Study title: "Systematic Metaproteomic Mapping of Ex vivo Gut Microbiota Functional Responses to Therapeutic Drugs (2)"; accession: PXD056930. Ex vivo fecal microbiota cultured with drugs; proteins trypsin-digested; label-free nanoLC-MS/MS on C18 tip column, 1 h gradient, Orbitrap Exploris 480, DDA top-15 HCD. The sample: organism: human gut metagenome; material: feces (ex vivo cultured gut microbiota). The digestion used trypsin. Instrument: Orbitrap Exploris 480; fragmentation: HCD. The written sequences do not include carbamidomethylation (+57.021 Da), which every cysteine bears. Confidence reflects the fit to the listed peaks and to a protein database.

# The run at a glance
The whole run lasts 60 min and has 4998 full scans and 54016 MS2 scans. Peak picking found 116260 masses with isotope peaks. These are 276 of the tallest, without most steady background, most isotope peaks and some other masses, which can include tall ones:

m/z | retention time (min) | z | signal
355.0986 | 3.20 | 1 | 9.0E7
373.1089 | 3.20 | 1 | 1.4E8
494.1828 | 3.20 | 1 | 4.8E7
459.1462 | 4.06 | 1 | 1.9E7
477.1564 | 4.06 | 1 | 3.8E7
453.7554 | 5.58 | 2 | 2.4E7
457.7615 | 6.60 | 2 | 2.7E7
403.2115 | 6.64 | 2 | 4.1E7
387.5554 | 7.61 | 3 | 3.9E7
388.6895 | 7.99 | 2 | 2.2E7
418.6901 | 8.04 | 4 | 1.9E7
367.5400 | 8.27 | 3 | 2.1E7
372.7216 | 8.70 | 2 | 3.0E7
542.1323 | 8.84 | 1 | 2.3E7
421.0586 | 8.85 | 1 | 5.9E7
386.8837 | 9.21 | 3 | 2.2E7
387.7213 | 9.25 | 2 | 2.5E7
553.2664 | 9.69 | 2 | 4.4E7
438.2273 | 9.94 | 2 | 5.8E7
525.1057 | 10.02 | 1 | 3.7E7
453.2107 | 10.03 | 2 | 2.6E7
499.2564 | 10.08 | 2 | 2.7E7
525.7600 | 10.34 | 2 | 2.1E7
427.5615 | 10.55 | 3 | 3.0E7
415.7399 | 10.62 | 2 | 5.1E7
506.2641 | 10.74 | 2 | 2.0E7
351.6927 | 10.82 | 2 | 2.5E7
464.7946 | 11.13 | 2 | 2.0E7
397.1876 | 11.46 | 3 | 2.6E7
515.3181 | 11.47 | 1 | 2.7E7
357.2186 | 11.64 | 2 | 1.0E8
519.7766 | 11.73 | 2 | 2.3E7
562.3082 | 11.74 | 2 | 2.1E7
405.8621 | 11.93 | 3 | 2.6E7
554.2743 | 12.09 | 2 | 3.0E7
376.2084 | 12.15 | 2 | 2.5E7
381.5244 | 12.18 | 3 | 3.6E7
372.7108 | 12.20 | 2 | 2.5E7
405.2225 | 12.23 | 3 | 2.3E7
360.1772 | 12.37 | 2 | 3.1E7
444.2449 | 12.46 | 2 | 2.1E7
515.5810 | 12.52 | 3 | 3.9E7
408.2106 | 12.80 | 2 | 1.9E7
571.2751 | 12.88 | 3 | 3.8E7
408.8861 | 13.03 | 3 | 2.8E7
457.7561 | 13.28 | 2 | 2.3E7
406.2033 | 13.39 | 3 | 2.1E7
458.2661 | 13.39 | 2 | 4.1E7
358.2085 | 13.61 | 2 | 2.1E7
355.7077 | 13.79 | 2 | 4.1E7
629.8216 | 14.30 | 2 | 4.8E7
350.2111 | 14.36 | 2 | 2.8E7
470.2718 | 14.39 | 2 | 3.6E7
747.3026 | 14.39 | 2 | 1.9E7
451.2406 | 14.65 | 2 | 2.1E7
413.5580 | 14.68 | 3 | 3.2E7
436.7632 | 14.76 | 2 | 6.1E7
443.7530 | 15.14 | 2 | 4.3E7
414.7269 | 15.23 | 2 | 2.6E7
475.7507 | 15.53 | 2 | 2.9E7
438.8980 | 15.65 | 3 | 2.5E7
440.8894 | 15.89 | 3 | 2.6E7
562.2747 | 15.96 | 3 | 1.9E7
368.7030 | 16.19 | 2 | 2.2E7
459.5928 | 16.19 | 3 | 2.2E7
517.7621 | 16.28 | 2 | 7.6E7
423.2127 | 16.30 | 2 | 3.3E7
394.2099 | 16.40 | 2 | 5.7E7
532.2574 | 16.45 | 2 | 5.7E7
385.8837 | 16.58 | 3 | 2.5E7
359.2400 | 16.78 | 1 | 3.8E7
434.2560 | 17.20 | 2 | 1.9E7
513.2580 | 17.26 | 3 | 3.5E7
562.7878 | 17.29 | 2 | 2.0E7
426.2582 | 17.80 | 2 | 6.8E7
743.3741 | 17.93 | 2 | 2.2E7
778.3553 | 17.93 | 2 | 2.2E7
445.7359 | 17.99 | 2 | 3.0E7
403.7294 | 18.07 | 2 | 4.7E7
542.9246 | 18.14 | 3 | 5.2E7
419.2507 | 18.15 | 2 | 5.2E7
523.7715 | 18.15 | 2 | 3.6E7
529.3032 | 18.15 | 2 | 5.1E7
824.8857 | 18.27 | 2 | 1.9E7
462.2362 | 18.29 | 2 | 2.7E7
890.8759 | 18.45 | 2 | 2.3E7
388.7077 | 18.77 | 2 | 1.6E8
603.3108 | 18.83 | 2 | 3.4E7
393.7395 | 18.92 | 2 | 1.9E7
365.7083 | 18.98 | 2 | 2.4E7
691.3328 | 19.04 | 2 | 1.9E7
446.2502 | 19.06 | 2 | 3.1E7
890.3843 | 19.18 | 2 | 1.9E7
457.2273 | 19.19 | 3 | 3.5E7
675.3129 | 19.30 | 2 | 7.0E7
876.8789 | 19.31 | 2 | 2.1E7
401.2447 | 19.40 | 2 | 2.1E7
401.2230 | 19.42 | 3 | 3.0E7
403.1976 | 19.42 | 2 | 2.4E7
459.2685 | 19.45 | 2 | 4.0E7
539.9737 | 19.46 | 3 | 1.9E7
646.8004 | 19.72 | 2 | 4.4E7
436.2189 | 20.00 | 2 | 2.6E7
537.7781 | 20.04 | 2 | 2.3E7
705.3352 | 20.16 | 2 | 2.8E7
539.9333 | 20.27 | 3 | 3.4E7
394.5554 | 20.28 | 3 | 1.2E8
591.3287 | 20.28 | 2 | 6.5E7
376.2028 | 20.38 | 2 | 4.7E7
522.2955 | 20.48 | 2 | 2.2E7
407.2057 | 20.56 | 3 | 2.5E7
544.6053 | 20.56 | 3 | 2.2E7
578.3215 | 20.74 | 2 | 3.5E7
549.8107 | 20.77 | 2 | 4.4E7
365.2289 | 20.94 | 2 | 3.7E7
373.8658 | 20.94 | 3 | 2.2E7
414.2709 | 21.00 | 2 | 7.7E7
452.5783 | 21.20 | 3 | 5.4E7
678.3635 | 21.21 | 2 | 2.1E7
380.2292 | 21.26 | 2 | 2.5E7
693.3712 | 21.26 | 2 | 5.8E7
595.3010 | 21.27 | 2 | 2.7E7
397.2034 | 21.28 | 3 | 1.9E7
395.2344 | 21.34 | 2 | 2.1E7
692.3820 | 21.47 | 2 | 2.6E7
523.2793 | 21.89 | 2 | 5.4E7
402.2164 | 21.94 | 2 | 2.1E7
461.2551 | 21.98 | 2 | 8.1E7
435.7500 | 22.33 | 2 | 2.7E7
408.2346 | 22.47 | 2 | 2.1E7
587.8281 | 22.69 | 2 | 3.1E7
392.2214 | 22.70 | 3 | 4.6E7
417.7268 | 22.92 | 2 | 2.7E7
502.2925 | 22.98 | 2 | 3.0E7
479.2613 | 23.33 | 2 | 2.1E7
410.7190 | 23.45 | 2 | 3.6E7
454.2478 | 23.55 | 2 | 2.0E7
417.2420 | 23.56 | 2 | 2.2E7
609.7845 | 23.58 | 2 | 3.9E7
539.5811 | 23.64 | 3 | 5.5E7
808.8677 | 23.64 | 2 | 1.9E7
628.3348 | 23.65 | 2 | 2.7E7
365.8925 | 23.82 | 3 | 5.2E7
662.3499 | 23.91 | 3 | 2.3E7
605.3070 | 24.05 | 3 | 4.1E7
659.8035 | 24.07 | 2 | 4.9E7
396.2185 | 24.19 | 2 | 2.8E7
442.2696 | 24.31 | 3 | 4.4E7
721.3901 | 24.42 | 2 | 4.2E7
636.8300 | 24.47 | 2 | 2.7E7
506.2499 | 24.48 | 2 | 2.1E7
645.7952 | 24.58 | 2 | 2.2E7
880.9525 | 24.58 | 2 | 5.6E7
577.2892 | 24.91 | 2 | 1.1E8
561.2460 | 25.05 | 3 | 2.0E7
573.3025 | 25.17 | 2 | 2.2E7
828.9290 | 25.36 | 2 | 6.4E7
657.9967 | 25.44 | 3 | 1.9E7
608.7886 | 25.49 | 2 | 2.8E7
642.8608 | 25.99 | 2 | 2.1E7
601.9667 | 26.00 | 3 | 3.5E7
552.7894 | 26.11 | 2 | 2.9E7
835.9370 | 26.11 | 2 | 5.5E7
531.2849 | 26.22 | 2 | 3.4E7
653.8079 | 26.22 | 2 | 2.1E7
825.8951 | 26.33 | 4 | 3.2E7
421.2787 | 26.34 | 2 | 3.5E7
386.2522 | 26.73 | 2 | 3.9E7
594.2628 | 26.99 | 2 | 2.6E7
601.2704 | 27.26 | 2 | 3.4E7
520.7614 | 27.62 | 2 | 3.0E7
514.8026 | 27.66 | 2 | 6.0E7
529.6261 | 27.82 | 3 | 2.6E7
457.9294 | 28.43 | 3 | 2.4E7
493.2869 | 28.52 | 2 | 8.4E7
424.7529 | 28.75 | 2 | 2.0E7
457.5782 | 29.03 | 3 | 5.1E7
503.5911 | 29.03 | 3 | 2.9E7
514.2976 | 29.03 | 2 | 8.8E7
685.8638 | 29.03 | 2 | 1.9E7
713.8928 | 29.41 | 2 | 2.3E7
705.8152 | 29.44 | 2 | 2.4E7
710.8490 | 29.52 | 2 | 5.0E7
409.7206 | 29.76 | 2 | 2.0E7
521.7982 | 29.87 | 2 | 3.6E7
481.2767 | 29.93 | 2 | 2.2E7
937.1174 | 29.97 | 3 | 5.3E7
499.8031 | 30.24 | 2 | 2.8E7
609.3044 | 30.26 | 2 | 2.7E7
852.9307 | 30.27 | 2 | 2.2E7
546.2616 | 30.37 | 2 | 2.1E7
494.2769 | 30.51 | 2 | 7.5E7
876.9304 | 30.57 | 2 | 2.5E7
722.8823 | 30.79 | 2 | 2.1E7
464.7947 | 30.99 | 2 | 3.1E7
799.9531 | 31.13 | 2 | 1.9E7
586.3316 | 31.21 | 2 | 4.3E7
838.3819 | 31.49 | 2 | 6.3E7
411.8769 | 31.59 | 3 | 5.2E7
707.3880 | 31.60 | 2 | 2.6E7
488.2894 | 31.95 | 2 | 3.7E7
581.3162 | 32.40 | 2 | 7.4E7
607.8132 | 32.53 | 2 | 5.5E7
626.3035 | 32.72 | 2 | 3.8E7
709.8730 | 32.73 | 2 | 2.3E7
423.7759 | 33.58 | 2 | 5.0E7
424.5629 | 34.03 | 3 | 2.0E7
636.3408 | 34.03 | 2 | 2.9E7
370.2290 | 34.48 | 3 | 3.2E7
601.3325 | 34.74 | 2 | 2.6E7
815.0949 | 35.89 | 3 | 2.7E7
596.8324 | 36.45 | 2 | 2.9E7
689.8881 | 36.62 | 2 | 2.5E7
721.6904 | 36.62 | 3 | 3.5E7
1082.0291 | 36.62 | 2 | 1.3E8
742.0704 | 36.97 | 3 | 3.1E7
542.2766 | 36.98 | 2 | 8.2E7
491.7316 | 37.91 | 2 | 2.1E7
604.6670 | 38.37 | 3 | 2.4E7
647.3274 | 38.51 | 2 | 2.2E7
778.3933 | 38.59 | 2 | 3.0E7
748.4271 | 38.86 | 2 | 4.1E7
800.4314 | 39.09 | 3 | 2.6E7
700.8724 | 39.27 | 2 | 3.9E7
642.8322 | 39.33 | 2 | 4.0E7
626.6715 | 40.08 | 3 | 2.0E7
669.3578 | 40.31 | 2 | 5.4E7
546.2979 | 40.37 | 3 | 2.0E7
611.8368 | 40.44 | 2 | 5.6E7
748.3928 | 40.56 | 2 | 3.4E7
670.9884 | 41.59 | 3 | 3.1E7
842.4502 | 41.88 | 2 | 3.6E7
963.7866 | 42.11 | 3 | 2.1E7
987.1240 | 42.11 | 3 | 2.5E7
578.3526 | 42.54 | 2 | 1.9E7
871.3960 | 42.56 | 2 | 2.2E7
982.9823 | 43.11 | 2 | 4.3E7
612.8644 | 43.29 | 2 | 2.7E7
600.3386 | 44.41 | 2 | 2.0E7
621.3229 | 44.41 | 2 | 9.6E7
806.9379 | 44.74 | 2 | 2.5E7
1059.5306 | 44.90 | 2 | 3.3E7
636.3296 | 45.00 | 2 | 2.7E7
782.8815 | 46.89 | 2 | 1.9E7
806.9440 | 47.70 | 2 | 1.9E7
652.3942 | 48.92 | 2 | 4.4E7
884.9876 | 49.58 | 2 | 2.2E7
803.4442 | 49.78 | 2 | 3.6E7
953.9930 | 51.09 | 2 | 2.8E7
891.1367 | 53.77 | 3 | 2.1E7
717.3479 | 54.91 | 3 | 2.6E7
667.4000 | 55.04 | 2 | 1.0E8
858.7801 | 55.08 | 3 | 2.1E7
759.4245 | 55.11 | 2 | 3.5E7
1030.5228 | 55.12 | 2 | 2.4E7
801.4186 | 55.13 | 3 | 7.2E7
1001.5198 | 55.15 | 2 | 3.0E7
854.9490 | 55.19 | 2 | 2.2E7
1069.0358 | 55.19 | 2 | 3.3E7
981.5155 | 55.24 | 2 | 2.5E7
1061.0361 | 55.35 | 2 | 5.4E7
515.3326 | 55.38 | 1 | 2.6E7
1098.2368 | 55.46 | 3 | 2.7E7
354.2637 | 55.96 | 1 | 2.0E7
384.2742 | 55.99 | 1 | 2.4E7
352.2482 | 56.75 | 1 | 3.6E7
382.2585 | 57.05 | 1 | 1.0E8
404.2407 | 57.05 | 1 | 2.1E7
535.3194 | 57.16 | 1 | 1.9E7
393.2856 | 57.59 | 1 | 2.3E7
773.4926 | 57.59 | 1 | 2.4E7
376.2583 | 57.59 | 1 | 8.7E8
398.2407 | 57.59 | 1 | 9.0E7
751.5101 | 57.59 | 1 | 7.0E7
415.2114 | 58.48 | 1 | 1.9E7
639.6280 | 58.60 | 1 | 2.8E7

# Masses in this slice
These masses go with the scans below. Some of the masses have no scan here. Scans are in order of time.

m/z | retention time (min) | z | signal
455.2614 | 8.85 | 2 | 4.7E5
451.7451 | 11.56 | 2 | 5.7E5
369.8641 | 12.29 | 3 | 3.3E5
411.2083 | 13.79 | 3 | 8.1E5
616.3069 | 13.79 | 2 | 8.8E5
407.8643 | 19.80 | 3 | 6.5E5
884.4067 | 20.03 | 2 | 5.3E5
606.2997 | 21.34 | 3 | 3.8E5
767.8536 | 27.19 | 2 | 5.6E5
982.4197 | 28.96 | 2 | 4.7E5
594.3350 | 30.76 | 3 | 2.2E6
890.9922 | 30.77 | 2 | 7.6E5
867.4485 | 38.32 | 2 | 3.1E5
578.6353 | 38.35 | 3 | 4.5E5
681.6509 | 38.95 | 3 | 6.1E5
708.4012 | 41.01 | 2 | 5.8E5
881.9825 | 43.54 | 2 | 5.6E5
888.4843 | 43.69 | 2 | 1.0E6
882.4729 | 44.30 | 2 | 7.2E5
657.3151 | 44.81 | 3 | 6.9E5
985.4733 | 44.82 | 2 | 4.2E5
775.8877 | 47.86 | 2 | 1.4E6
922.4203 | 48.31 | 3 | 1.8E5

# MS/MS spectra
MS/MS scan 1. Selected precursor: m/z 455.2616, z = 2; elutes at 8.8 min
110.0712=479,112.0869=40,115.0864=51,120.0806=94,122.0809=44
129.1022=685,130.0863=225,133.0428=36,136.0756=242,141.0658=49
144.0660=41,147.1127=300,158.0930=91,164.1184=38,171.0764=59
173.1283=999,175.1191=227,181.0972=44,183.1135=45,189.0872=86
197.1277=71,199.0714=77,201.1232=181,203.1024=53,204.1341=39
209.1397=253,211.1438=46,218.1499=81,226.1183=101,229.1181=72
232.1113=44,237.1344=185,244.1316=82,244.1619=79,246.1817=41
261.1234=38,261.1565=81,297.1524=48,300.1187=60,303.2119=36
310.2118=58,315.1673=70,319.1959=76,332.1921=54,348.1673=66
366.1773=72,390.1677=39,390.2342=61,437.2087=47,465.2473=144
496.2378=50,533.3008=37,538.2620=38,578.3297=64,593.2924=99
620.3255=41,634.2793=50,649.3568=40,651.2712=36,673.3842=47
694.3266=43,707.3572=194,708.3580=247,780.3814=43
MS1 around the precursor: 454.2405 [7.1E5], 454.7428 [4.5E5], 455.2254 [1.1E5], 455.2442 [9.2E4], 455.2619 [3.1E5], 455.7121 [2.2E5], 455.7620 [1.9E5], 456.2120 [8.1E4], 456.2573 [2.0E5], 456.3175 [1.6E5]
Ions assigned:
mz,ion
129.1022,y1-H2O
110.0712,immonium H
147.1127,y1
209.1397,a2
130.0863,y1-NH3
237.1344,b2
465.2473,b4
244.1316,y2-NH3
261.1565,y2
366.1773,b3
315.1673,y3-NH3
348.1673,b3-H2O
578.3297,b5
332.1921,y3
673.3842,y6
Leading candidate: HVEVIANK, 99%
Likely co-fragmented peptide: SLSTEATAK (2+), giving b2 201.1232, y2 218.1499, y3 319.1959, y4 390.2342, y6 620.3255, y7 707.3572

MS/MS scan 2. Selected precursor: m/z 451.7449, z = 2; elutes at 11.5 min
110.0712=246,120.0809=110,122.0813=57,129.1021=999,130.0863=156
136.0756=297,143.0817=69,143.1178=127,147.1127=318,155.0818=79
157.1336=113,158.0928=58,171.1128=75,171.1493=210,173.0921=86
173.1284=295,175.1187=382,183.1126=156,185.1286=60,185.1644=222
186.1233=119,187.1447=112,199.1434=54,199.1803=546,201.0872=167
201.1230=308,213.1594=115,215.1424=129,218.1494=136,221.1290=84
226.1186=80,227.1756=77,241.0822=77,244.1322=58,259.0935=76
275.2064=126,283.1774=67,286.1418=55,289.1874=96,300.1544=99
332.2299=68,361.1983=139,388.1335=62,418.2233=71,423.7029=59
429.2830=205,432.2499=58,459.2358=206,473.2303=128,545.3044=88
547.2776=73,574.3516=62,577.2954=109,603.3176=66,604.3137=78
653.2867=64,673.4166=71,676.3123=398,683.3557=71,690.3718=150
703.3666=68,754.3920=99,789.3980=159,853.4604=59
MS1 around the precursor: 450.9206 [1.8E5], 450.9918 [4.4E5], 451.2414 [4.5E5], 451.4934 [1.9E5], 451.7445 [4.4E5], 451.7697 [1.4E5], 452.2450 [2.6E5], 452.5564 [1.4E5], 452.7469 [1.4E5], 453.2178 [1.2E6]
Ions assigned:
mz,ion
129.1021,y1-H2O
199.1803,a2
676.3123,y6
147.1127,y1
201.1230,y2-NH3
789.3980,y7
130.0863,y1-NH3
218.1494,y2
289.1874,y3
227.1756,b2
547.2776,y5
418.2233,y4
388.1335,int(EEE)
Leading candidate: LIEEEAAK, 99%

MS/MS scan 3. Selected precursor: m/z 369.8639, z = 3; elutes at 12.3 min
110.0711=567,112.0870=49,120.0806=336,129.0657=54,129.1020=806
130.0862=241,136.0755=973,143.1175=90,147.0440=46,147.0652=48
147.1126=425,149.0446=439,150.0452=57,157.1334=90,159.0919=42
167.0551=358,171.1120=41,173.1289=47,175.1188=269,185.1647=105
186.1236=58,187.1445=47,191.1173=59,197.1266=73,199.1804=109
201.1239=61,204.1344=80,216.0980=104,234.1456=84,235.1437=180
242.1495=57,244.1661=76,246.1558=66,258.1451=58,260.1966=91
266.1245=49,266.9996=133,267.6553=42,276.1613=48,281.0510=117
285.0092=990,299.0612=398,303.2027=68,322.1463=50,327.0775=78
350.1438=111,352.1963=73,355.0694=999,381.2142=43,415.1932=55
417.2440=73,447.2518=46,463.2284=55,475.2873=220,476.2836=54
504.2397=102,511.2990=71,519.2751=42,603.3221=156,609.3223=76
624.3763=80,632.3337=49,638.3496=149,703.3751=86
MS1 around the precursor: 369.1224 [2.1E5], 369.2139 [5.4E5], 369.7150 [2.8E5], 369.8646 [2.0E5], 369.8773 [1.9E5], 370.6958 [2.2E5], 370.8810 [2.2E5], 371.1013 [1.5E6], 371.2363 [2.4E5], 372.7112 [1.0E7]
Ions assigned:
mz,ion
136.0755,immonium Y
175.1188,y1
504.2397,y4
703.3751,y6
352.1963,y6++
246.1558,y2
112.0870,immonium R-NH3
632.3337,y5
Leading candidate: YGALAKEEAR, 60%; other, 40%

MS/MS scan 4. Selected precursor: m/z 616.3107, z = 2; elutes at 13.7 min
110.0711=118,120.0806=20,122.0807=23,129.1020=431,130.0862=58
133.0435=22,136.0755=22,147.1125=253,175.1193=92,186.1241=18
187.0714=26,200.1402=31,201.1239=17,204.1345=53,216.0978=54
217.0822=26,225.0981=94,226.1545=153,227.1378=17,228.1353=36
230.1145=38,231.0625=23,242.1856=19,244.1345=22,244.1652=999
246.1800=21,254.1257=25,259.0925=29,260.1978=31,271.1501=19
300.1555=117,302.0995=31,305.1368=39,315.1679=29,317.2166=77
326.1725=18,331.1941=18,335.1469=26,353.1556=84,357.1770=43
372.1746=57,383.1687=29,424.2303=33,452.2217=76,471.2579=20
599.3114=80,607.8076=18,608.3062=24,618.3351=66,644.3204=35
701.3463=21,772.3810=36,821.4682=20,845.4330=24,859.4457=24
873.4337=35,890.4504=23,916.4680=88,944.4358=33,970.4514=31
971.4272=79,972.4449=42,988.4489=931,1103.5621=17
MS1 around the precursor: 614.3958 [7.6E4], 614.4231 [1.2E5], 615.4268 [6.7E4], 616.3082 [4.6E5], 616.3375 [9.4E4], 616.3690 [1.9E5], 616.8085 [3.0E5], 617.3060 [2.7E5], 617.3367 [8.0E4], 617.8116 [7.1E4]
Ions assigned:
mz,ion
244.1652,y2
988.4489,b9
129.1020,y1-H2O
147.1125,y1
226.1545,y2-H2O
971.4272,b9-NH3
130.0862,y1-NH3
230.1145,int(GAT)
772.3810,b7
873.4337,b8
644.3204,b5
944.4358,y9-NH3
970.4514,b9-H2O
383.1687,b3-NH3
217.0822,int(TD)
254.1257,b2-NH3
845.4330,a8
701.3463,b6
271.1501,b2
227.1378,y2-NH3
Leading candidate: NRELMGATDPK, 99%

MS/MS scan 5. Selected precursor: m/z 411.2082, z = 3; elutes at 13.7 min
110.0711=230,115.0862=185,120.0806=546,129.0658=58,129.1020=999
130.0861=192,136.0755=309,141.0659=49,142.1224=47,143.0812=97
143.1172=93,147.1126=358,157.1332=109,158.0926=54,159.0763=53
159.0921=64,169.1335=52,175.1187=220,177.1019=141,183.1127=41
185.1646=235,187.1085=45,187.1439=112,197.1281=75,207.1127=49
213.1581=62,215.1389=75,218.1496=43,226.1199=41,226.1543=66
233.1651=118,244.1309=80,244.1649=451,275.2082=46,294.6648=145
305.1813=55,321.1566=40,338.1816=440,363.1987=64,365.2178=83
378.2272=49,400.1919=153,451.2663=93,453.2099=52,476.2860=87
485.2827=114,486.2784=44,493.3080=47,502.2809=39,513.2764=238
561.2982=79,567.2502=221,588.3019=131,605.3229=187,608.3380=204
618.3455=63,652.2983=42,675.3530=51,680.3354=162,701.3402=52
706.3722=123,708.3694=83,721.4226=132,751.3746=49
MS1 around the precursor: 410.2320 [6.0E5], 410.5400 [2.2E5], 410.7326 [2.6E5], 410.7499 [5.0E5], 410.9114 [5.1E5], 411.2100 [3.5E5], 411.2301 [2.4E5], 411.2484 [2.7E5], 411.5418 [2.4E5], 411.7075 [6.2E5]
The same neutral mass as scan 4, at another charge and at about the same time. Shared peaks include that scan's b6, y1 and y2.
Ions assigned:
mz,ion
129.1020,y1-H2O
244.1649,y2
147.1126,y1
513.2764,b4
130.0861,y1-NH3
400.1919,b3
588.3019,y6
485.2827,a4
226.1543,y2-H2O
701.3402,b6
321.1566,y9+++
Leading candidate: NRELMGATDPK, 99%

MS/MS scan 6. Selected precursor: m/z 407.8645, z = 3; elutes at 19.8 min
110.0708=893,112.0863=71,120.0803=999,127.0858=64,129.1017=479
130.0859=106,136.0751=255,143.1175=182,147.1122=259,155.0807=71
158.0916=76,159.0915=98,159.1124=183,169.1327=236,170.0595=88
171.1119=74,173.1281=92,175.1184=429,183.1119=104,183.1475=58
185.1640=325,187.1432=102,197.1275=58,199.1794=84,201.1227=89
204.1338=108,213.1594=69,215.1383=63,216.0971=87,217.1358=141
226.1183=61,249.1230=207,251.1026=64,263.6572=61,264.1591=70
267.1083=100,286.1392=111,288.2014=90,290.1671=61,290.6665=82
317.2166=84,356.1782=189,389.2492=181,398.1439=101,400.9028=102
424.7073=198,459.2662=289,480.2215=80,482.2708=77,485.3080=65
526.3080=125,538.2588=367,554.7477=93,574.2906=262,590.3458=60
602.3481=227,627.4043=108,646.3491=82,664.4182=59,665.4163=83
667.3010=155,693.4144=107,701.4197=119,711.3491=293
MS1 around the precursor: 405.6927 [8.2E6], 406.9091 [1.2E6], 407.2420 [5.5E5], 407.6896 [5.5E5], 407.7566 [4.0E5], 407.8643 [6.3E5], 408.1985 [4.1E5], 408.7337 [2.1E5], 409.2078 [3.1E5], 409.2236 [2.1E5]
Ions assigned:
mz,ion
110.0708,immonium H
175.1184,y1
711.3491,y7
459.2662,y5
574.2906,y6
424.7073,y8++
356.1782,y7++
217.1358,a2
398.1439,int(MEH)
554.7477,y10++
480.2215,y9-H2O++
158.0916,y1-NH3
112.0863,immonium R-NH3
Leading candidate: IMEHHDGGIGR, 99%

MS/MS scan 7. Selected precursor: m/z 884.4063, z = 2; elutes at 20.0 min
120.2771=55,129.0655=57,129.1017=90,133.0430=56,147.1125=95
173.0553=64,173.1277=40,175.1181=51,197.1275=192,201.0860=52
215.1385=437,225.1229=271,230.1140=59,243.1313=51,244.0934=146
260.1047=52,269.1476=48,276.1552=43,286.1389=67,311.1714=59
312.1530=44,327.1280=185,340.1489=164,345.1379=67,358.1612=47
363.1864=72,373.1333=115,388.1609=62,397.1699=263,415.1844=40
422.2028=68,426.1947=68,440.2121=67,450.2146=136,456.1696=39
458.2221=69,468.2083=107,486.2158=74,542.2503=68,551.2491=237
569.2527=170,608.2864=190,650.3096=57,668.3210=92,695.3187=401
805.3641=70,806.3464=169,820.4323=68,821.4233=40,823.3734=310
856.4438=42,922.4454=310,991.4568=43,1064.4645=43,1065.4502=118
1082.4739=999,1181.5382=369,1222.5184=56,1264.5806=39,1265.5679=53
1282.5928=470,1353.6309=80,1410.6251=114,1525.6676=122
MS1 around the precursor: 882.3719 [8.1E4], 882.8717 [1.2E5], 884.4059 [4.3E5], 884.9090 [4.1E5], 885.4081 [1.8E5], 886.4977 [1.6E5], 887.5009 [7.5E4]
Ions assigned:
mz,ion
1082.4739,y10
1282.5928,y12
215.1385,a2
695.3187,y7
1181.5382,y11
922.4454,y9
823.3734,y8
225.1229,b2-H2O
397.1699,b4-H2O
608.2864,y6
569.2527,b6-H2O
806.3464,y8-NH3
340.1489,b3-H2O
244.0934,int(DGA)
450.2146,y4
1525.6676,y15
1065.4502,y10-NH3
1410.6251,y14
468.2083,b5-H2O
147.1125,y1
668.3210,b7-H2O
129.1017,y1-H2O
1353.6309,y13
486.2158,b5
363.1864,y3
805.3641,y8-H2O
458.2221,a5
345.1379,int(DGAT)
286.1389,int(LDG)
173.0553,int(DG)
388.1609,int(CVQ)
230.1140,int(GAT)
129.0655,int(GA)
133.0430,immonium C(cam)
1265.5679,y12-NH3
260.1047,int(VC)
243.1313,b2
358.1612,b3
276.1552,y2
1064.4645,y10-H2O
415.1844,b4
1264.5806,y12-H2O
Leading candidate: ELDGATVCVQSGTSSEK, 99%

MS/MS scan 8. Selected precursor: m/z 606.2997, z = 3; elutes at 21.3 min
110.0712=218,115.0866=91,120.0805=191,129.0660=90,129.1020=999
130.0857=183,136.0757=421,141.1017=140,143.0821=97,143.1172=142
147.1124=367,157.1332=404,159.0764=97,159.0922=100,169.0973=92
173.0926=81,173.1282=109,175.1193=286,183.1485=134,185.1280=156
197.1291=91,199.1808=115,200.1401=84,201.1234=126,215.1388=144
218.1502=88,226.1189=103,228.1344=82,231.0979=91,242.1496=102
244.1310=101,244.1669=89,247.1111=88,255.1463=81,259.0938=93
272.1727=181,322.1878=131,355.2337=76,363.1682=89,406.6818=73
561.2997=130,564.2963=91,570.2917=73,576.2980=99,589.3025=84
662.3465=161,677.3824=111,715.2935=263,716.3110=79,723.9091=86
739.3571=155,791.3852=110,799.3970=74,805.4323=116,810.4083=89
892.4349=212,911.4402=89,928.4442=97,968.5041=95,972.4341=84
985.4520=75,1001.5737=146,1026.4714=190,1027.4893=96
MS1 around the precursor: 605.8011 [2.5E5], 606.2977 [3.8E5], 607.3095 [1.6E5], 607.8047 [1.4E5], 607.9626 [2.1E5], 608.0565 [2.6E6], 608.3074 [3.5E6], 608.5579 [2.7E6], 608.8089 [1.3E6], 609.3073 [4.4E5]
Ions assigned:
mz,ion
175.1193,y1
715.2935,b6
892.4349,y8
1026.4714,b9
662.3465,y6
561.2997,y5
791.3852,y7
173.0926,a2
406.6818,b7++
Leading candidate: AERENDPLTETSVAER, 90%

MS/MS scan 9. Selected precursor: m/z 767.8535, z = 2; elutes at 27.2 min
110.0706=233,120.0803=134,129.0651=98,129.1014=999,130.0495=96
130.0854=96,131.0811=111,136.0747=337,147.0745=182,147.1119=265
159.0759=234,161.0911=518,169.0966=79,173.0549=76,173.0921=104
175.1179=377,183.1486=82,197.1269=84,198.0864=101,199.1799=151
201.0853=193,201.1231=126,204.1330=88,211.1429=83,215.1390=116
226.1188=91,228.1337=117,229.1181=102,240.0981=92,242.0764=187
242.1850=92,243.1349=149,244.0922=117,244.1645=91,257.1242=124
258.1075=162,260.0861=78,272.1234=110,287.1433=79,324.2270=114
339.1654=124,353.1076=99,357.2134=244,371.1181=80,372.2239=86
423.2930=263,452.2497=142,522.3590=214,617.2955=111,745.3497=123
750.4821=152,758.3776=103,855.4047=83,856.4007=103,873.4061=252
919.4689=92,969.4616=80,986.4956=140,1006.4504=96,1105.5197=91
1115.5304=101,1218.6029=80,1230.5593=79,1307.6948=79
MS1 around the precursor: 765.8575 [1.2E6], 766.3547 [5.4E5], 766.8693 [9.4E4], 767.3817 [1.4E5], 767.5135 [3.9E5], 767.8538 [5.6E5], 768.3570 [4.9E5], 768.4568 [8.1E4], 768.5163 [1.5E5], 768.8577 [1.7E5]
Ions assigned:
mz,ion
161.0911,y2
873.4061,b7
357.2134,b3
986.4956,b8
745.3497,b6
617.2955,b5
1115.5304,b9
242.1850,b2
855.4047,b7-H2O
969.4616,b8-NH3
1230.5593,b10
Leading candidate: LKDMEQQLEDGSAA, 99%

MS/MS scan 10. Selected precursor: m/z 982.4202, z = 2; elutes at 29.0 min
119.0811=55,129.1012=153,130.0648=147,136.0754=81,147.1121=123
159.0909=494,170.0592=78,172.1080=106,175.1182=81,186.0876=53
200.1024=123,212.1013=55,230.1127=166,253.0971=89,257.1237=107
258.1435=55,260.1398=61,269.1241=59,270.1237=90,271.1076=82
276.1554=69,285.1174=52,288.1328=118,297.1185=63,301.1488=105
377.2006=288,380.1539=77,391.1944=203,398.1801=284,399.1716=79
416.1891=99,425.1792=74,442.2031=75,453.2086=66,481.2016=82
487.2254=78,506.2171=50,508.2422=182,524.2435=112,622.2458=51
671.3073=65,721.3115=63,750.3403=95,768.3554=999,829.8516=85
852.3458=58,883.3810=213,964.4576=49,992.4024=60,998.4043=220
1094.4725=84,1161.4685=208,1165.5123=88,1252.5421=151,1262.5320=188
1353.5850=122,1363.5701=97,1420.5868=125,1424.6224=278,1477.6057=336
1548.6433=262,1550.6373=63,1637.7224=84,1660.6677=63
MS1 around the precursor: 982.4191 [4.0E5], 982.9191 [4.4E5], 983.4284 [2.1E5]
Ions assigned:
mz,ion
768.3554,y6
159.0909,immonium W
1477.6057,y13
377.2006,y3
398.1801,b3-H2O
1548.6433,y14
998.4043,y8
883.3810,y7
1161.4685,y9
508.2422,y4
230.1127,int(TQ)
129.1012,y1-H2O
1420.5868,y12
147.1121,y1
200.1024,int(QA)
288.1328,b2
257.1237,int(QAG)
172.1080,int(QA-CO)
301.1488,int(TQA)
416.1891,b3
1363.5701,y11
750.3403,y6-H2O
270.1237,b2-H2O
829.8516,y15-H2O++
136.0754,immonium Y
487.2254,b4
276.1554,y2
671.3073,y5
260.1398,a2
258.1435,y2-H2O
212.1013,int(TQ-H2O)
186.0876,int(AGG)
Leading candidate: WTQAGGTTYDDPYMTEK, 99%

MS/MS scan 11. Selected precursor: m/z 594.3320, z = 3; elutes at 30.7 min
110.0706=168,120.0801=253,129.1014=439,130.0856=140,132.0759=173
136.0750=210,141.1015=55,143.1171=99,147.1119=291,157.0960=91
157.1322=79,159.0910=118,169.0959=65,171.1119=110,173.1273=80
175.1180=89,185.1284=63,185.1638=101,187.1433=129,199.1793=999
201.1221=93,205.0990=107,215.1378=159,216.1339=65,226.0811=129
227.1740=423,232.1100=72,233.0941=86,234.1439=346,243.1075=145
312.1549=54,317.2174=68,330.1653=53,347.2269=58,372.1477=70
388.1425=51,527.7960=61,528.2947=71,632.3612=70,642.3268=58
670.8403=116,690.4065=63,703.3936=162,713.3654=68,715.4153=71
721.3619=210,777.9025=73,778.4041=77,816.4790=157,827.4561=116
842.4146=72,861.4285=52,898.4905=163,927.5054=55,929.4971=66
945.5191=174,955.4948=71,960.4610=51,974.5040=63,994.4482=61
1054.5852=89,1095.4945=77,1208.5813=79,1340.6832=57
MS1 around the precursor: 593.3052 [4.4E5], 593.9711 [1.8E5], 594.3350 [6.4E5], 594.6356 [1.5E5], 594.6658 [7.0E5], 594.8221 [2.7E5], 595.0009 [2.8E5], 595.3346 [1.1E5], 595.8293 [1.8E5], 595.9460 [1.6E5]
Ions assigned:
mz,ion
199.1793,a2
129.1014,y1-H2O
227.1740,b2
234.1439,y2
147.1119,y1
721.3619,y14++
110.0706,immonium H
898.4905,y8
215.1378,int(IT)
130.0856,y1-NH3
187.1433,int(IT-CO)
670.8403,y13++
827.4561,y7
171.1119,int(VA)
143.1171,int(VA-CO)
201.1221,int(IS)
157.0960,int(GV)
1054.5852,y10
173.1273,int(IS-CO)
778.4041,y15++ isotope
777.9025,y15++
528.2947,y10++ isotope
216.1339,y2-H2O
690.4065,y6
527.7960,y10++
642.3268,y12++
347.2269,y3
1340.6832,y13
388.1425,int(TGND)
Leading candidate: LIITGNDGVAHETLISK, 99%

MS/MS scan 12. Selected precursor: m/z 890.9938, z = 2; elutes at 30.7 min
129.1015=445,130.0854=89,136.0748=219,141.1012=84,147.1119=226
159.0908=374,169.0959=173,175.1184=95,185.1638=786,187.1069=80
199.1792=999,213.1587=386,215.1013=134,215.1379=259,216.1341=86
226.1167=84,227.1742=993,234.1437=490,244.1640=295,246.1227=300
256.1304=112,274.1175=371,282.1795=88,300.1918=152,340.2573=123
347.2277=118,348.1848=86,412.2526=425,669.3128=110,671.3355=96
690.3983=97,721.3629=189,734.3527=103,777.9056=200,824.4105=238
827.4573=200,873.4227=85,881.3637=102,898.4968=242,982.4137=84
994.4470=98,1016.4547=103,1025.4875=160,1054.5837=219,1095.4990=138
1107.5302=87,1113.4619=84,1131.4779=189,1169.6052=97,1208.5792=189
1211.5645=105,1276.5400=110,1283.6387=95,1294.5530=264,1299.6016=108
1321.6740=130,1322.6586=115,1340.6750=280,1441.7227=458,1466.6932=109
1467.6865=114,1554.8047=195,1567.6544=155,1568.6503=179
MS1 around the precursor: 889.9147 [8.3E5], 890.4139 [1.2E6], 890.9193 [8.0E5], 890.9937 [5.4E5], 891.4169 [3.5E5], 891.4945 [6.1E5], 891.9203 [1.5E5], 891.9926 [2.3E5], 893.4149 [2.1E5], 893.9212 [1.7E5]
Same neutral mass as scan 11, in a different charge state and at about the same time. The peaks in common include scan 11's y3, y6, y7, y8, y10, y13, y14++ and y15++.
Ions assigned:
mz,ion
199.1792,a2
227.1742,b2
234.1437,y2
1441.7227,y14
129.1015,y1-H2O
1340.6750,y13
215.1379,int(IT)
898.4968,y8
147.1119,y1
1054.5837,y10
777.9056,y15++
827.4573,y7
1554.8047,y15
721.3629,y14++
1321.6740,b13
340.2573,b3
347.2277,y3
1322.6586,y13-H2O
690.3983,y6
1169.6052,y11
130.0854,y1-NH3
216.1341,y2-H2O
Leading candidate: LIITGNDGVAHETLISK, 99%

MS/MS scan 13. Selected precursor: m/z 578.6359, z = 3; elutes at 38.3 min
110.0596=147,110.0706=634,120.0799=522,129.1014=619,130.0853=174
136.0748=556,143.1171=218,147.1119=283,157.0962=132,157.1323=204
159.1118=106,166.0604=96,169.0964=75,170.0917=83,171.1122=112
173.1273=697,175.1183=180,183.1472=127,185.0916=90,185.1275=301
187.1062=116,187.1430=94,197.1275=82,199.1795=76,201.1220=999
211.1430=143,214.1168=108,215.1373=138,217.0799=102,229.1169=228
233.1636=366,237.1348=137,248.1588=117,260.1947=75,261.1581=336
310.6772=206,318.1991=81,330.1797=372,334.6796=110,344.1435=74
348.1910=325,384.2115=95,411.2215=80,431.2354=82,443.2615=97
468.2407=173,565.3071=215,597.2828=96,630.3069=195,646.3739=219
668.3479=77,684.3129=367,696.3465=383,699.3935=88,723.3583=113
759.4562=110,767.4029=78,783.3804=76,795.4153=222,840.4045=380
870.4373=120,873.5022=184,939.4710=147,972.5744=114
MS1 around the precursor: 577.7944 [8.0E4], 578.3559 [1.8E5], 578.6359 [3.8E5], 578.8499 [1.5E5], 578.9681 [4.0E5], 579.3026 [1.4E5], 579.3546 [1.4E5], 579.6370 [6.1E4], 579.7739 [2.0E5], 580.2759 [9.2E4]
Ions assigned:
mz,ion
201.1220,b2
173.1273,a2
110.0706,immonium H
129.1014,y1-H2O
136.0748,immonium Y
696.3465,b6
840.4045,y8
330.1797,int(MVV)
684.3129,y6
147.1119,y1
795.4153,b7
565.3071,b5
130.0853,y1-NH3
468.2407,y4
939.4710,y9
157.0962,int(VG)
248.1588,y2
187.1062,int(VS)
159.1118,int(VS-CO)
217.0799,int(SE)
597.2828,y5
411.2215,y3
668.3479,a6
783.3804,y7
169.0964,int(VS-H2O)
Leading candidate: SLIHNMVVGVSEGYTK, 99%

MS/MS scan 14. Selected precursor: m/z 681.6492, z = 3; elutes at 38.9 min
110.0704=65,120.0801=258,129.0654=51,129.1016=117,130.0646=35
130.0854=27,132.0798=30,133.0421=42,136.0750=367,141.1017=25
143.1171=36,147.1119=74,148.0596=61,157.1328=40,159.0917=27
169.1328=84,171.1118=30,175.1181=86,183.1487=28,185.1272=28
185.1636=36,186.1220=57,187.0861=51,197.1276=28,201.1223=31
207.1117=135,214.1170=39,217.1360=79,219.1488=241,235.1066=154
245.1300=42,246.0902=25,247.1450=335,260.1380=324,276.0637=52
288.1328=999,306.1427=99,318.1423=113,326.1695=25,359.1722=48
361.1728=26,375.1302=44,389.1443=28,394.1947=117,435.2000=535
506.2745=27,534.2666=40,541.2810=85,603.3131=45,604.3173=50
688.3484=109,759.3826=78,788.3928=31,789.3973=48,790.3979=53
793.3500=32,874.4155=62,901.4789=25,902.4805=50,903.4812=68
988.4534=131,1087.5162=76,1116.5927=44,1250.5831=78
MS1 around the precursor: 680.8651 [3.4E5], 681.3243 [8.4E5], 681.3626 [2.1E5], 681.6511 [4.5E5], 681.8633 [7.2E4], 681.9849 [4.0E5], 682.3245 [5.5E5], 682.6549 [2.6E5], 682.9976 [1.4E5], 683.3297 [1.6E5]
Ions assigned:
mz,ion
288.1328,b3-H2O
136.0750,immonium Y
120.0801,immonium F
235.1066,b2
207.1117,a2
988.4534,y9
688.3484,y6
306.1427,b3
175.1181,y1
541.2810,y5
759.3826,y7
1250.5831,y11
1087.5162,y10
110.0704,immonium H
874.4155,y8
186.1220,int(VN-CO)
276.0637,int(CD)
375.1302,int(CDV)
133.0421,immonium C(cam)
157.1328,int(AL-CO)
214.1170,int(VN)
793.3500,b7
389.1443,int(LCD)
185.1272,int(AL)
Leading candidate: YAALCDVYVNDAFGTAHR, 99%

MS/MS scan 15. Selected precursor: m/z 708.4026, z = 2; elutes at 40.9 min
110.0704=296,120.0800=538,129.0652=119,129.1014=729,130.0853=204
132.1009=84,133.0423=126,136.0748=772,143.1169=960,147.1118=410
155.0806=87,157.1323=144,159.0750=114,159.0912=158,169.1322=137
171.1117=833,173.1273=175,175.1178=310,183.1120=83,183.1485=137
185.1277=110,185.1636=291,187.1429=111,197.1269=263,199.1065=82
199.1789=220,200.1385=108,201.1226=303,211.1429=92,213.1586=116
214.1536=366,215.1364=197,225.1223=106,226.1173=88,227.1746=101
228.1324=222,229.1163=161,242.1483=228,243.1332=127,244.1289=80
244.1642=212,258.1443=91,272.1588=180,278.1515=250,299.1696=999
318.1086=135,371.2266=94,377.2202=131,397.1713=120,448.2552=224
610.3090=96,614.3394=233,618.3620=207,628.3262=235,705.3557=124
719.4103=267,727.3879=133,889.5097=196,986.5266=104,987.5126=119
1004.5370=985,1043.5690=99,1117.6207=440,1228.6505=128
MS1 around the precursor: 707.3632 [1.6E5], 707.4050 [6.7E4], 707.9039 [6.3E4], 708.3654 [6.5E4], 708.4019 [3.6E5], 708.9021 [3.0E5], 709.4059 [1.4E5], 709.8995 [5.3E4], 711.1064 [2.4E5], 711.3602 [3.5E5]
Ions assigned:
mz,ion
299.1696,b3
1004.5370,y10
143.1169,a2
171.1117,b2
129.1014,y1-H2O
1117.6207,y11
147.1118,y1
214.1536,int(QI-CO)
201.1226,int(IN[Deamidated]-CO)
719.4103,y7
197.1269,int(LT-H2O)
278.1515,y2
614.3394,y12-H2O++
242.1483,int(QI)
448.2552,y4
228.1324,int(VQ)
618.3620,y6
130.0853,y1-NH3
215.1364,int(LT)
889.5097,y9
272.1588,int(GLT)
229.1163,int(IN[Deamidated])
157.1323,int(LA-CO)
377.2202,y3
1228.6505,y12-NH3
987.5126,y10-NH3
159.0750,int(TG)
187.1429,int(LT-CO)
185.1277,int(LA)
200.1385,int(VQ-CO)
986.5266,y10-H2O
Leading candidate: AVQIN[Deamidated]GLTGLAVMK, 90%

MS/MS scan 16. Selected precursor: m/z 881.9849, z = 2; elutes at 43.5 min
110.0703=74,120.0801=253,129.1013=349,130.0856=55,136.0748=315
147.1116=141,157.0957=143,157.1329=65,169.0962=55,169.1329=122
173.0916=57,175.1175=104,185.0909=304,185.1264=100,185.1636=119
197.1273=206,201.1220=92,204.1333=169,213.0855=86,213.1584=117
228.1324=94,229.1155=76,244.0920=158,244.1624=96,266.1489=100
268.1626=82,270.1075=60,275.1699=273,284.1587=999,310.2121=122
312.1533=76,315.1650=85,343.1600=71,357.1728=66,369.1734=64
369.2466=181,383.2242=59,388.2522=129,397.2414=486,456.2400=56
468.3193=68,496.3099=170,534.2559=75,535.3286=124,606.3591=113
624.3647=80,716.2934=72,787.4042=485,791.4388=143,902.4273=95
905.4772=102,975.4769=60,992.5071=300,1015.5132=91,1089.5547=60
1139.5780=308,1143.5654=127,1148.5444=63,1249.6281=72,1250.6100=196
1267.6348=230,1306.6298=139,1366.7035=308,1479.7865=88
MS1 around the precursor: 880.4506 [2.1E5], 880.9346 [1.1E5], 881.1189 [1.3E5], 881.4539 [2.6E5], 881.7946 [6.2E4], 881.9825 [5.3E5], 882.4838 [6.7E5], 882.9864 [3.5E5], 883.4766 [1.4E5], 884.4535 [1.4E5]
Ions assigned:
mz,ion
284.1587,b3
397.2414,b4
129.1013,y1-H2O
1366.7035,y14
1139.5780,y12
185.0909,b2
992.5071,y11
275.1699,y3
120.0801,immonium F
1267.6348,y13
197.1273,int(PV)
1250.6100,y13-NH3
369.2466,a4
496.3099,b5
204.1333,y2
791.4388,y9
157.0957,a2
147.1116,y1
388.2522,y4
169.1329,int(PV-CO)
310.2121,int(PVI)
185.1636,int(VI-CO)
213.1584,int(VI)
606.3591,y6
905.4772,y10
185.1264,int(IA)
266.1489,b3-H2O
228.1324,int(VQ)
1479.7865,y15
624.3647,b6
1249.6281,y13-H2O
157.1329,int(IA-CO)
975.4769,y11-NH3
130.0856,y1-NH3
Leading candidate: SPVIVQFSNGGAAFIAGK, 90%

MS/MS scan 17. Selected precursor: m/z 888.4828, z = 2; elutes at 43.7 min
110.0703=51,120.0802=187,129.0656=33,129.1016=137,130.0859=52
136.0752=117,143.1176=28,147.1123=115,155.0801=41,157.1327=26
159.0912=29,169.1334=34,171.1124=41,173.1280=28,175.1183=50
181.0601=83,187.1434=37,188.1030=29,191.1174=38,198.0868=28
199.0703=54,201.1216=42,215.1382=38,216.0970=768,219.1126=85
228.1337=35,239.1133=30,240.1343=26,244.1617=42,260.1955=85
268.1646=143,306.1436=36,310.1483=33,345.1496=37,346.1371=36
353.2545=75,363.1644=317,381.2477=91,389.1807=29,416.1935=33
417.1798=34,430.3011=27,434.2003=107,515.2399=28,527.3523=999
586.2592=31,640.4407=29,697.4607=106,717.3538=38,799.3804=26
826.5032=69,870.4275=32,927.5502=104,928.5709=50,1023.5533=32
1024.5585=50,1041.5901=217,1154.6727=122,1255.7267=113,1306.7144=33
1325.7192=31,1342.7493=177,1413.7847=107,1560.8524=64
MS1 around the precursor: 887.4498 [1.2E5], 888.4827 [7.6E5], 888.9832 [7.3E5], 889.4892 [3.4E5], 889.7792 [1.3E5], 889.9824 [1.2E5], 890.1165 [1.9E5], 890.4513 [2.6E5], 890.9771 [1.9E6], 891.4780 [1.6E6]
Ions assigned:
mz,ion
527.3523,y5
216.0970,b2
363.1644,b3
1041.5901,y10
120.0802,immonium F
1342.7493,y13
268.1646,int(GIP)
129.1016,y1-H2O
1154.6727,y11
147.1123,y1
1255.7267,y12
1413.7847,y14
434.2003,b4
697.4607,y7
927.5502,y9
381.2477,int(IPGL)
260.1955,y2
219.1126,int(FA)
826.5032,y8
1560.8524,y15
199.0703,b2-NH3
130.0859,y1-NH3
1024.5585,y10-NH3
155.0801,int(PG)
171.1124,int(GI)
191.1174,int(FA-CO)
215.1382,int(TL)
717.3538,b7-H2O
345.1496,b3-H2O
187.1434,int(TL-CO)
346.1371,b3-NH3
306.1436,int(FAS)
228.1337,int(LN)
417.1798,b4-NH3
416.1935,b4-H2O
1325.7192,y13-NH3
640.4407,y6
188.1030,a2
143.1176,int(GI-CO)
198.0868,b2-H2O
430.3011,y4
Leading candidate: SQFASTLNTEGIPGLIK, 99%

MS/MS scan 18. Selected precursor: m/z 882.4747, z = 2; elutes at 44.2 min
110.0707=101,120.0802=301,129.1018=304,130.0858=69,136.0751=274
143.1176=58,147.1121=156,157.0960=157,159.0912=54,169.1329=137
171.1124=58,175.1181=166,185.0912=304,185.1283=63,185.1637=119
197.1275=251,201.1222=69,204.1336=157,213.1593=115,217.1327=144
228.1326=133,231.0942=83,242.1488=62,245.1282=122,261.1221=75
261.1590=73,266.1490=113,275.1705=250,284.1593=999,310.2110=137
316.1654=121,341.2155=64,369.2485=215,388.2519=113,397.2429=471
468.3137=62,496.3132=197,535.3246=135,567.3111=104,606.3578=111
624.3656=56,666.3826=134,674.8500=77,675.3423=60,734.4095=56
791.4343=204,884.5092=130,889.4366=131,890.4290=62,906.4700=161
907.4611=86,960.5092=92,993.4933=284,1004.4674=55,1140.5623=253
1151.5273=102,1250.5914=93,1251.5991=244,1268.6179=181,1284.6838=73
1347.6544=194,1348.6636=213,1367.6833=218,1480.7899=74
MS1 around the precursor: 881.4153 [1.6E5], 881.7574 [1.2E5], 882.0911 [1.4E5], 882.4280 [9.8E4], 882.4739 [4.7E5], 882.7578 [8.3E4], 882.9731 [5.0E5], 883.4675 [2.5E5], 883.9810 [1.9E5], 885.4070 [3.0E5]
Against scan 16, this peptide measures about 0.98 Da heavier. Recurring here: that scan's b5, b6, y1, y2, y3, y4, y6 and y9. Moved by the same mass: that scan's y10 to 906.4700, y11 to 993.4933, y12 to 1140.5623, y13 to 1268.6179, y14 to 1367.6833.
Ions assigned:
mz,ion
284.1593,b3
397.2429,b4
129.1018,y1-H2O
185.0912,b2
120.0802,immonium F
993.4933,y11
1140.5623,y12
197.1275,int(PV)
275.1705,y3
1251.5991,y13-NH3
1367.6833,y14
369.2485,a4
791.4343,y9
496.3132,b5
1268.6179,y13
906.4700,y10
157.0960,a2
204.1336,y2
147.1121,y1
310.2110,int(PVI)
169.1329,int(PV-CO)
535.3246,y5
228.1326,int(VQ)
889.4366,y10-NH3
185.1637,int(VI-CO)
213.1593,int(VI)
388.2519,y4
266.1490,b3-H2O
606.3578,y6
1250.5914,y13-H2O
1480.7899,y15
261.1590,int(FI)
130.0858,y1-NH3
341.2155,int(IVQ)
185.1283,int(IA)
468.3137,a5
242.1488,int(IAG)
675.3423,y14-H2O++
734.4095,y8
624.3656,b6
Leading candidate: SPVIVQFSN[Deamidated]GGAAFIAGK, 99%

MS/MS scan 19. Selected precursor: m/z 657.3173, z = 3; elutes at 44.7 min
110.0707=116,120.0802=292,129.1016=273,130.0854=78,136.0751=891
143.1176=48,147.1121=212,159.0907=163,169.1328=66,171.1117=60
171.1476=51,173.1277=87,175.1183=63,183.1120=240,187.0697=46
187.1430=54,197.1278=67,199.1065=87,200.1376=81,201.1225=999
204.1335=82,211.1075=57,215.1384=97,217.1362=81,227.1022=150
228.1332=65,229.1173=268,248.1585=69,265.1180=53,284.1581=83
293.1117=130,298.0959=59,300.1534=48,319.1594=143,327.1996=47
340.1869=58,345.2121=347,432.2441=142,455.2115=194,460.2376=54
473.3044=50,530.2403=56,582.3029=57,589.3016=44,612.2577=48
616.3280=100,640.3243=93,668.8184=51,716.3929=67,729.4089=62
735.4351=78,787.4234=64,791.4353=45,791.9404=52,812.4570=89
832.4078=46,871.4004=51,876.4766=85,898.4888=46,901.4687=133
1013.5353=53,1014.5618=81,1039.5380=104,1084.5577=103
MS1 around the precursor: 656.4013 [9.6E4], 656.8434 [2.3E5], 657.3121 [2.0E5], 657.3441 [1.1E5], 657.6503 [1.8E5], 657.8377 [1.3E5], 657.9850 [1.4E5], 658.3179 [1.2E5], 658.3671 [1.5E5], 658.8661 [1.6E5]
Ions assigned:
mz,ion
201.1225,a2
136.0751,immonium Y
345.2121,y3
120.0802,immonium F
129.1016,y1-H2O
229.1173,b2
147.1121,y1
293.1117,int(YE)
110.0707,immonium H
1039.5380,y9
616.3280,y6
199.1065,int(PT)
876.4766,y8
130.0854,y1-NH3
248.1585,y2
729.4089,y7
171.1117,int(LG)
298.0959,int(CH)
211.1075,b2-H2O
460.2376,y4
265.1180,int(YE-CO)
668.8184,y11++
143.1176,int(LG-CO)
612.2577,b9-H2O++
300.1534,y6-NH3++
327.1996,y3-H2O
Leading candidate: EVYEICHYFLGVDPTK, 99%

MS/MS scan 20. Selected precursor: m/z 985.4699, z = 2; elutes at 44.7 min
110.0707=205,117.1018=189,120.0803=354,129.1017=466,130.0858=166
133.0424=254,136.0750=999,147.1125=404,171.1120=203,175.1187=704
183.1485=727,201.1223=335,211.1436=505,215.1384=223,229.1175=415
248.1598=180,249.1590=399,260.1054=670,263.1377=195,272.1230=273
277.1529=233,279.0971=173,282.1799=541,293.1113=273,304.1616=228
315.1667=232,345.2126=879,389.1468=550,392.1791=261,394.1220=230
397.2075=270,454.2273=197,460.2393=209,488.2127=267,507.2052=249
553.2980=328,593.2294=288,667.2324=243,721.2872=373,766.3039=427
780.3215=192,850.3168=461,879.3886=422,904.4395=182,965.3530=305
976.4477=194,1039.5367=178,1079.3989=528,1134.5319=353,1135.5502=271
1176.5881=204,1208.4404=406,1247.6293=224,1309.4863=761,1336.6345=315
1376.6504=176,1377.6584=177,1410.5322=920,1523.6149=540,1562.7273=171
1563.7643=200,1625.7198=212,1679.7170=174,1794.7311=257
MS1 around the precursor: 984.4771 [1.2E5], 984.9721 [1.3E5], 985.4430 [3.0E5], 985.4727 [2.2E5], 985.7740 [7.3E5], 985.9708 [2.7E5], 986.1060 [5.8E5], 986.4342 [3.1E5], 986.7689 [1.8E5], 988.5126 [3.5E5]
The same neutral mass as scan 19, in a different charge state and at about the same time. Shared peaks include that scan's b2, y1, y2, y3, y4 and y9.
Ions assigned:
mz,ion
136.0750,immonium Y
345.2126,y3
129.1017,y1-H2O
229.1175,b2
147.1125,y1
120.0803,immonium F
201.1223,a2
1336.6345,y11
272.1230,int(GVD)
392.1791,b3
133.0424,immonium C(cam)
1625.7198,b13
460.2393,y4
110.0707,immonium H
1176.5881,y10
248.1598,y2
1039.5367,y9
130.0858,y1-NH3
Leading candidate: EVYEICHYFLGVDPTK, 99%

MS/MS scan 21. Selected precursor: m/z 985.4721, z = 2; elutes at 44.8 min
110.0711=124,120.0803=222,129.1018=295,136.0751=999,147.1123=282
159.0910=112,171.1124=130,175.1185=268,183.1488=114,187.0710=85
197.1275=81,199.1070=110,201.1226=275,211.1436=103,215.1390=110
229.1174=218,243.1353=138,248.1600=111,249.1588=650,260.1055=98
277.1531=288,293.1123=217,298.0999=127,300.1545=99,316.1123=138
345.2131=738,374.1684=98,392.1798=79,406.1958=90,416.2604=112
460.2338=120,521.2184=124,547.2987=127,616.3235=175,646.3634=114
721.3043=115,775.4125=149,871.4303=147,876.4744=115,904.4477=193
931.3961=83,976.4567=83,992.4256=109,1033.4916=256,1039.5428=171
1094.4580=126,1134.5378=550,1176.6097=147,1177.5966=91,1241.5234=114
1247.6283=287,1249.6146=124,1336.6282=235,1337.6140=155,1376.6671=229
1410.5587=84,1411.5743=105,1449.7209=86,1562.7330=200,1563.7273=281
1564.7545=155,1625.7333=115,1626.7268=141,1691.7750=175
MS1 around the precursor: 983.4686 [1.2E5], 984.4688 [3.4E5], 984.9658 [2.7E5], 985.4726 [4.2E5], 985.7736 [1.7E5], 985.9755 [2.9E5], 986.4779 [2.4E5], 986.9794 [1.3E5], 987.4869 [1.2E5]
Same neutral mass as scan 19, at another charge and at about the same time. Shared peaks include scan 19's b2, y1, y2, y3, y4, y6, y8 and y9.
Ions assigned:
mz,ion
136.0751,immonium Y
345.2131,y3
129.1018,y1-H2O
147.1123,y1
201.1226,a2
1336.6282,y11
120.0803,immonium F
229.1174,b2
293.1123,int(YE)
616.3235,y6
1039.5428,y9
1176.6097,y10
1626.7268,b13 isotope
243.1353,int(EI)
171.1124,int(LG)
1094.4580,b8
110.0711,immonium H
521.2184,b4
460.2338,y4
1625.7333,b13
876.4744,y8
1241.5234,b9
248.1600,y2
215.1390,int(EI-CO)
199.1070,int(PT)
374.1684,b3-H2O
406.1958,int(YEI)
1449.7209,y12
976.4567,precursor-H2O++
931.3961,b7
392.1798,b3
Leading candidate: EVYEICHYFLGVDPTK, 99%

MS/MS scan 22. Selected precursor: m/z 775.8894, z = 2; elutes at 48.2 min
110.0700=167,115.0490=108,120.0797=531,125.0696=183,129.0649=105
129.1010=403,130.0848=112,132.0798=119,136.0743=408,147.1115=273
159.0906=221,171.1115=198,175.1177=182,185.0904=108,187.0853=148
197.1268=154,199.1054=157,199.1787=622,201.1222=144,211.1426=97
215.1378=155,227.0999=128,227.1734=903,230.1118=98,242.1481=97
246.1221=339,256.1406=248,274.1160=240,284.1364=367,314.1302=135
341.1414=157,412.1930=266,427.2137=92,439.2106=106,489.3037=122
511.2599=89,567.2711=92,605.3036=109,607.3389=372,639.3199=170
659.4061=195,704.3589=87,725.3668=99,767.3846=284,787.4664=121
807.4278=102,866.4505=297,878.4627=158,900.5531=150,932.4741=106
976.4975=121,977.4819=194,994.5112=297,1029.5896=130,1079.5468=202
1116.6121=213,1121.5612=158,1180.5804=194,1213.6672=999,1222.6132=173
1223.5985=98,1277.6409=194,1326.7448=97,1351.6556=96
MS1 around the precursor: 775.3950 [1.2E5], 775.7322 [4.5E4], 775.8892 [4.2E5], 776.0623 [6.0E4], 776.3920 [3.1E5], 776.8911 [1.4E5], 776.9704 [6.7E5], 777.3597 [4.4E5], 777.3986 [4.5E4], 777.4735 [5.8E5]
Ions assigned:
mz,ion
120.0797,immonium F
159.0906,immonium W
171.1115,a2
175.1177,y1
1222.6132,y11
878.4627,y8
1121.5612,y10
199.1054,b2
807.4278,y7
1351.6556,y12
Leading candidate: TPETGWAEFIATAR via the M+1 peak, 80%; other, 20%

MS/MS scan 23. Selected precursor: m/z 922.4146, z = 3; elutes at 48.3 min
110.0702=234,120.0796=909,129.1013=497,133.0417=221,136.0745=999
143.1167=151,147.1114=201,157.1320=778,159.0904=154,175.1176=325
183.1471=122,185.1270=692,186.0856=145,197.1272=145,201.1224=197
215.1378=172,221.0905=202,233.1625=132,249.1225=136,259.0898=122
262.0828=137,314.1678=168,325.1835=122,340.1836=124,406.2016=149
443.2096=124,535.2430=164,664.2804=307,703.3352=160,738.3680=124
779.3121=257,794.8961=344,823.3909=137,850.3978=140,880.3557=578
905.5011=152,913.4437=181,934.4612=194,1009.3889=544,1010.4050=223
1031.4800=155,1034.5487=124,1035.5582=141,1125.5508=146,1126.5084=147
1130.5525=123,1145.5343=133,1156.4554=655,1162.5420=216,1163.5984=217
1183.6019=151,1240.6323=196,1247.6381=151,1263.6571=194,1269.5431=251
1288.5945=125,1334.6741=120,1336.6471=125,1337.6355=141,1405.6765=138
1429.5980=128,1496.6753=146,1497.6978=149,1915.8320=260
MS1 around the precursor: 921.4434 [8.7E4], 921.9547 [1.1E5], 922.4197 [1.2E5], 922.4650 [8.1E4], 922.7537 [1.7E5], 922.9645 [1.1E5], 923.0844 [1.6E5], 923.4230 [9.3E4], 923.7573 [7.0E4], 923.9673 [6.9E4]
Ions assigned:
mz,ion
120.0796,immonium F
157.1320,a2
185.1270,b2
1156.4554,y10
880.3557,y8
1009.3889,y9
175.1176,y1
664.2804,y6
1915.8320,y16
779.3121,y7
1269.5431,y11
110.0702,immonium H
133.0417,immonium C(cam)
314.1678,b3
535.2430,y5
406.2016,y4
1126.5084,y20++
1496.6753,b14
850.3978,b9
1429.5980,y12
1336.6471,b13
340.1836,int(PEI)
443.2096,b4
259.0898,int(EE)
Leading candidate: ALEEAGAAHPEIFCLFETDEESGSR, 99%

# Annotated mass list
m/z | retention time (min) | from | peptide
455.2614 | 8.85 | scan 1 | HVEVIANK
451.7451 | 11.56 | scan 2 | LIEEEAAK
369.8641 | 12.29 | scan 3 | YGALAKEEAR (uncertain)
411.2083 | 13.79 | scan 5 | NRELMGATDPK
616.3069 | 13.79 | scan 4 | NRELMGATDPK
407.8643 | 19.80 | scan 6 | IMEHHDGGIGR
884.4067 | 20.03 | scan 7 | ELDGATVCVQSGTSSEK
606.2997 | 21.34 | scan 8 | AERENDPLTETSVAER
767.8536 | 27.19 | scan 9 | LKDMEQQLEDGSAA
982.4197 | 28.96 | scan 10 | WTQAGGTTYDDPYMTEK
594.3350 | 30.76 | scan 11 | LIITGNDGVAHETLISK
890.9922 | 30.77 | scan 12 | LIITGNDGVAHETLISK
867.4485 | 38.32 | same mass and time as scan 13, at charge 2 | SLIHNMVVGVSEGYTK
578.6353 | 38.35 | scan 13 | SLIHNMVVGVSEGYTK
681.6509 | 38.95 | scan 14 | YAALCDVYVNDAFGTAHR
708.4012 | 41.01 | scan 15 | AVQIN[Deamidated]GLTGLAVMK
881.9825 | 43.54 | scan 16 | SPVIVQFSNGGAAFIAGK
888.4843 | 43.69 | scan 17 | SQFASTLNTEGIPGLIK
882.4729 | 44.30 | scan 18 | SPVIVQFSN[Deamidated]GGAAFIAGK
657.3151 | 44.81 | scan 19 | EVYEICHYFLGVDPTK
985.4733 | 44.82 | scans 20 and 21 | EVYEICHYFLGVDPTK
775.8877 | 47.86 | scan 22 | TPETGWAEFIATAR via the M+1 peak (uncertain)
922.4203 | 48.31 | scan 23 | ALEEAGAAHPEIFCLFETDEESGSR